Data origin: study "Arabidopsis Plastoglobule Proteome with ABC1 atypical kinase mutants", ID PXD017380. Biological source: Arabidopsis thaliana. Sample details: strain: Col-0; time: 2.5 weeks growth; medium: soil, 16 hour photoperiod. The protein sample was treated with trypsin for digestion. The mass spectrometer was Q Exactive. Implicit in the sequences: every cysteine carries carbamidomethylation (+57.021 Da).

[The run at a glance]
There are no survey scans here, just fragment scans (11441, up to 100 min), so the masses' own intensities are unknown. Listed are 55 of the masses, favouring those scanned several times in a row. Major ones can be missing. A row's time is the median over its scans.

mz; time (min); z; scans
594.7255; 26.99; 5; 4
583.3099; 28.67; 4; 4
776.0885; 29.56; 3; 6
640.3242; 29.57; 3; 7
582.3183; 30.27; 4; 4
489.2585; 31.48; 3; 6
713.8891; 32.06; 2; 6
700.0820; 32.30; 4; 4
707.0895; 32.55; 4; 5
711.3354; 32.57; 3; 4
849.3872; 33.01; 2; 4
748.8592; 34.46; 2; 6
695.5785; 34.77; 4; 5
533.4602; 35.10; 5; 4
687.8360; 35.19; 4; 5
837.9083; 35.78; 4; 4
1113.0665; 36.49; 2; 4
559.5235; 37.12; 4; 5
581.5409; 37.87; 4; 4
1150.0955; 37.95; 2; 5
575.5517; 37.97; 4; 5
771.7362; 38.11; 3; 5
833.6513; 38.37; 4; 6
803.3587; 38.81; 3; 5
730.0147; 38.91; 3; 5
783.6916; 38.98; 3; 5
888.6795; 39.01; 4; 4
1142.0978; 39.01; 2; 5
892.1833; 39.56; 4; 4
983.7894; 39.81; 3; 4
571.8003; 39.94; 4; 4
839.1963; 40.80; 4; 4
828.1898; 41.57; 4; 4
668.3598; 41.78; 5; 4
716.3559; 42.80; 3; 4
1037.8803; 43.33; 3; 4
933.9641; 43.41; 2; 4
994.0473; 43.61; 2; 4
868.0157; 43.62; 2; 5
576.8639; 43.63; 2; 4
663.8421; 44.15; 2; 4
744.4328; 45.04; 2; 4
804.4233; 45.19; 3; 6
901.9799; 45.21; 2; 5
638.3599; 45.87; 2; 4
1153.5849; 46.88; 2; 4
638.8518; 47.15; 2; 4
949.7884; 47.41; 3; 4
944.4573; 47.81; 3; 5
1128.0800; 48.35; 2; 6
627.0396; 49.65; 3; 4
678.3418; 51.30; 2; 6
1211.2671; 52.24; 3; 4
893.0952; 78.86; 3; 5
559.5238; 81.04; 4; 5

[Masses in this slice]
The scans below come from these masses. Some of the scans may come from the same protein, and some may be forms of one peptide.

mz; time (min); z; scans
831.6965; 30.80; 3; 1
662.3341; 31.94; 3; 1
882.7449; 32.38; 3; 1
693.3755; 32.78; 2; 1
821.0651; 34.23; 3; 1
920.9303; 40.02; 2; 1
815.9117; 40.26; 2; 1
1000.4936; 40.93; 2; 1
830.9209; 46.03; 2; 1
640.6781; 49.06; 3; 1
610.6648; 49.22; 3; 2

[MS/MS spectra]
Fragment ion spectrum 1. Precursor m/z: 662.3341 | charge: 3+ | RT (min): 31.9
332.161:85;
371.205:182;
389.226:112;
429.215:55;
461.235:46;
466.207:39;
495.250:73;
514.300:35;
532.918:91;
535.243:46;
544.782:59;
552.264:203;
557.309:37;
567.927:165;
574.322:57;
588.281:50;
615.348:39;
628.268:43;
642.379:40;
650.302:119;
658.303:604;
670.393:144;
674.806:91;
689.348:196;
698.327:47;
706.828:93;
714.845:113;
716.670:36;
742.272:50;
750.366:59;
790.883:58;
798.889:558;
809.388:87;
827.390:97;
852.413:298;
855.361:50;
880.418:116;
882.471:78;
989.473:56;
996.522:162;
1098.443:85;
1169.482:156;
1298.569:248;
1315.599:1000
ID: KPYPAIPDNHYDIENAK (confidence 99%)
Source protein: Protein TIC 100 (TIC100, Q8LPR8)
Peak labels: internal-YPA 332.161, b3-H2O 371.205, internal-PYPA 429.215, y4 461.235, y9++ 552.264, b5 557.309, y5 574.322, y11++ 658.303, b6 670.393, y6 689.348, y12++ 714.845, y13++ 750.366, y14++ 798.889, b14++ 827.390, y7 852.413, y15++ 880.418, b8 882.471, y8 989.473, b9 996.522, y11-NH3 1298.569, y11 1315.599

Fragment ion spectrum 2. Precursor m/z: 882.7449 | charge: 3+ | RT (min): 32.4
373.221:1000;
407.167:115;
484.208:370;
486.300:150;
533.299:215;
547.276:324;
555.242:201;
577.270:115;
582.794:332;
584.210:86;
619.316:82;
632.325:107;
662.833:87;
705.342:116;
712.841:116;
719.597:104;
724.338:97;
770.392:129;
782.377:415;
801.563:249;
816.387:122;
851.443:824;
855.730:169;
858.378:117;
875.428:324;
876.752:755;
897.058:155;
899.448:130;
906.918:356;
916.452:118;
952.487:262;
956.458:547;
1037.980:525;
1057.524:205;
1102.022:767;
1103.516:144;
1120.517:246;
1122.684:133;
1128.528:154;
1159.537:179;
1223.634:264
ID: QSLDGAYVVNNHETQNM[Oxidation]NELPEK (confidence 90%)
Source protein: Probable transmembrane GTPase FZO-like, chloroplastic (FZL, Q1KPV0)
Peak labels: b5-NH3 484.208, y4 486.300, b6-NH3 555.242, b13-H2O++ 705.342, b8-H2O 816.387, precursor-H2O+++ 876.752, y15++ 906.918, b9-NH3 916.452, y16++ 956.458, y17++ 1037.980, y19++ 1102.022, b20-H2O++ 1128.528, y20++ 1159.537

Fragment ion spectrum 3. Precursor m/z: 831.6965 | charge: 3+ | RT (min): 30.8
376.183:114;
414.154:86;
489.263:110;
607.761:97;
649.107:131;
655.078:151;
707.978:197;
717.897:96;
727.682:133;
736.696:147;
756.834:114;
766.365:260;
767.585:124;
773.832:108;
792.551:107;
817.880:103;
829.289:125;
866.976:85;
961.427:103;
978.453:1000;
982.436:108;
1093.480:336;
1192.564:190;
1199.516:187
ID: PSDNGEGGDKEQSVDPDYNLNDK (confidence 90%)
Source protein: Protein CHUP1, chloroplastic (CHUP1, Q9LI74)
Peak labels: y3 376.183, b4 414.154, y4 489.263, b12++ 607.761, y6 766.365, b9 829.289, y8-NH3 961.427, y8 978.453, y9 1093.480, y10 1192.564

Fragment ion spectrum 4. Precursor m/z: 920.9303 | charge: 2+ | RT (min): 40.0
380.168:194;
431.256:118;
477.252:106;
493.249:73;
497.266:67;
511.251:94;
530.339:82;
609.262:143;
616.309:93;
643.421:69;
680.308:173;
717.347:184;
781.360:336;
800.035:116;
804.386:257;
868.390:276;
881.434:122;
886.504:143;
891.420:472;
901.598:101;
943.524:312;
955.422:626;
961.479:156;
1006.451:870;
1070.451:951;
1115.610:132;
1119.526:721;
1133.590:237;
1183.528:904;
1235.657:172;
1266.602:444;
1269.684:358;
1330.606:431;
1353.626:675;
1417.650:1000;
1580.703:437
ID: FLYSFLDSSTATGM[Oxidation]ER (confidence 99%)
Source protein: Probable transmembrane GTPase FZO-like, chloroplastic (FZL, Q1KPV0)
Peak labels: b4-H2O 493.249, y6-CH4SO 616.309, y6 680.308, y7 781.360, y8-CH4SO 804.386, y8 868.390, y9-CH4SO 891.420, y9 955.422, y10-CH4SO 1006.451, y10 1070.451, y11 1183.528, y12-CH4SO 1266.602, y12 1330.606, y13 1417.650, y14 1580.703

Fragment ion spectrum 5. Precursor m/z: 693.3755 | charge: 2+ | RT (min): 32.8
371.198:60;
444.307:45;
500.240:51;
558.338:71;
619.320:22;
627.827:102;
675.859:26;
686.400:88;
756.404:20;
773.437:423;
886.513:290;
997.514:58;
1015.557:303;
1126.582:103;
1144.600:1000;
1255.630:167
ID: LQEELSQNGIVR (confidence 99%)
Source protein: Protein CHUP1, chloroplastic (CHUP1, Q9LI74)
Peak labels: b3 371.198, b4 500.240, y5 558.338, y11-H2O++ 627.827, y6 686.400, y7-NH3 756.404, y7 773.437, y8 886.513, y9 1015.557, y10-H2O 1126.582, y10 1144.600, y11-NH3 1255.630

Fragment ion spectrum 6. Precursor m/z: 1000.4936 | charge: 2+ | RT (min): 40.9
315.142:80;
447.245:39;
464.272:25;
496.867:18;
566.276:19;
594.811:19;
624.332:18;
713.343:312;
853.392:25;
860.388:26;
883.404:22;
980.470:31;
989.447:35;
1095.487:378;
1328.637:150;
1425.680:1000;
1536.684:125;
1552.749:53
ID: LFWQPPLEEGEEVDPSK (confidence 90%)
Source protein: Protein TIC 100 (TIC100, Q8LPR8)
Peak labels: b3 447.245, y13++ 713.343, y8 860.388, y9 989.447, y12 1328.637, y13 1425.680, y14-NH3 1536.684

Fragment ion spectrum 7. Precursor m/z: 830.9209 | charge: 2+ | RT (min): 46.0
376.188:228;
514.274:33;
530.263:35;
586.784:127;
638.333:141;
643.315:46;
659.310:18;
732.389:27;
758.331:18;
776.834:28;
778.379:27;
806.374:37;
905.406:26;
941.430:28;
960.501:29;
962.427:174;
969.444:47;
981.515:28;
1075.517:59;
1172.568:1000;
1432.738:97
ID: VEFLPLGFDEFYGK (confidence 99%)
Source protein: Protein TIC 100 (TIC100, Q8LPR8)
Peak labels: b3 376.188, y4 514.274, internal-PLGFD 530.263, y10++ 586.784, y5 643.315, internal-PLGFDE 659.310, y6 758.331, y7 905.406, y8 962.427, y9 1075.517, y10 1172.568, y12 1432.738

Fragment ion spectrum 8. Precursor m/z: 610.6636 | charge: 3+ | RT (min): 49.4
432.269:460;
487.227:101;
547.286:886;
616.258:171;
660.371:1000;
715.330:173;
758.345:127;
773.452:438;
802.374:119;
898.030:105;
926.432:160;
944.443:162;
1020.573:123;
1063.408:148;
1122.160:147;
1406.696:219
ID: AAPLM[Oxidation]EEVSLLIDAVSR (confidence 90%)
Source protein: Probable transmembrane GTPase FZO-like, chloroplastic (FZL, Q1KPV0)
Peak labels: internal-PLM[Oxidation]E 487.227, y5 547.286, y6 660.371, b7 758.345, y7 773.452, b9-H2O 926.432, b9 944.443

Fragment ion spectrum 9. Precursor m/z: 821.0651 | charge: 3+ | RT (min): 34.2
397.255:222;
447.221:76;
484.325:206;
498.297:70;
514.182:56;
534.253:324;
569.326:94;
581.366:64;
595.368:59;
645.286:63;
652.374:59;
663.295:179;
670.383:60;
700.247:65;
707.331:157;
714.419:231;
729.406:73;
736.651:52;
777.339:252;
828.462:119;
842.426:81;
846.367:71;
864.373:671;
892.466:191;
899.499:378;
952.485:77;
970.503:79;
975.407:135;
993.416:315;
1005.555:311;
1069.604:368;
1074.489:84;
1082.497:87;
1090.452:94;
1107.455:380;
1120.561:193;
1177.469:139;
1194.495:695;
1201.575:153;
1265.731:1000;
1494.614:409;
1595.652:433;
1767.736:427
ID: VVVPSVITATGDQSNESNESNEGK (confidence 99%)
Source protein: Protein CHUP1, chloroplastic (CHUP1, Q9LI74)
Peak labels: y4 447.221, internal-PSVIT 498.297, y5 534.253, b6 581.366, y6-H2O 645.286, y6 663.295, y7 777.339, y8-H2O 846.367, y8 864.373, y9-H2O 975.407, y9 993.416, y21++ 1082.497, y10 1107.455, y11-NH3 1177.469, y11 1194.495, y14 1494.614, y15 1595.652, y17 1767.736
Probable second peptide in the scan: NTCPVGIATQDPVLR, charge 2, m/z 820.93; its peaks: y4 484.325, y7 828.462, y8 899.499, y10 1069.604, y12 1265.731

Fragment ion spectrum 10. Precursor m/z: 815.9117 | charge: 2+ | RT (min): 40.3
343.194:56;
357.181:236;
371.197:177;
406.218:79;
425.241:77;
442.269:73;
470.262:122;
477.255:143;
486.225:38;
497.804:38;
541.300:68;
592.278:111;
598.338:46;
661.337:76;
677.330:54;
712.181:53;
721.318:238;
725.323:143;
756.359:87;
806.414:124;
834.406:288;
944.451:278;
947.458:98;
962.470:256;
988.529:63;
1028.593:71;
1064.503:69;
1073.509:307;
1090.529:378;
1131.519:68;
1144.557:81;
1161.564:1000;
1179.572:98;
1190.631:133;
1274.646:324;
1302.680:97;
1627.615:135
ID: VADALAQQLEDAMQK (confidence 99%)
Source protein: Probable transmembrane GTPase FZO-like, chloroplastic (FZL, Q1KPV0)
Peak labels: b4 357.181, internal-QLE 371.197, y3 406.218, a5 442.269, b5 470.262, y4 477.255, internal-QLED 486.225, b6 541.300, y5 592.278, y6 721.318, y7 834.406, y8-H2O 944.451, y8 962.470, y9-NH3 1073.509, y9 1090.529, y10 1161.564, y11 1274.646

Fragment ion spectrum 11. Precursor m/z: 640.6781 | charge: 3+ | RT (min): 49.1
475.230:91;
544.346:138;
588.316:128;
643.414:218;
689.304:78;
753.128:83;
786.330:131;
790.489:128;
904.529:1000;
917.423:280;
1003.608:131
ID: DLSDATSNLVNFVNIVAK (confidence 90%)
Source protein: Probable transmembrane GTPase FZO-like, chloroplastic (FZL, Q1KPV0)
Peak labels: internal-NFVN 475.230, y5 544.346, y6 643.414, b8-H2O 786.330, y7 790.489, y8 904.529, b9 917.423, y9 1003.608

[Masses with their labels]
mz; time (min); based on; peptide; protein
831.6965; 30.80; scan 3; PSDNGEGGDKEQSVDPDYNLNDK; CHUP1
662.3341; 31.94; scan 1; KPYPAIPDNHYDIENAK; TIC100
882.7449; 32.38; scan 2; QSLDGAYVVNNHETQNM[Oxidation]NELPEK; FZL
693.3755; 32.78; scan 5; LQEELSQNGIVR; CHUP1
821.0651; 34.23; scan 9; VVVPSVITATGDQSNESNESNEGK; CHUP1
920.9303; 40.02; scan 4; FLYSFLDSSTATGM[Oxidation]ER; FZL
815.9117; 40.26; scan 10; VADALAQQLEDAMQK; FZL
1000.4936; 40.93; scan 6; LFWQPPLEEGEEVDPSK; TIC100
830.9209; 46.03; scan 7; VEFLPLGFDEFYGK; TIC100
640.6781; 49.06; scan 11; DLSDATSNLVNFVNIVAK; FZL
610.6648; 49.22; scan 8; AAPLM[Oxidation]EEVSLLIDAVSR; FZL

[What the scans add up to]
- Scans 1, 6 and 7: 3 peptides of Protein TIC 100 (TIC100, Q8LPR8). These scans cover residues 177-193 and 533-563 of its 871 residues.
- Scans 2, 4, 8, 10 and 11: 5 peptides of Probable transmembrane GTPase FZO-like, chloroplastic (FZL, Q1KPV0). These scans cover residues 273-295, 329-345, 561-576 and 834-866 of its 912 residues.
- Scans 3, 5 and 9: 3 peptides of Protein CHUP1, chloroplastic (CHUP1, Q9LI74). These scans cover residues 31-53, 196-207 and 605-628 of its 1004 residues.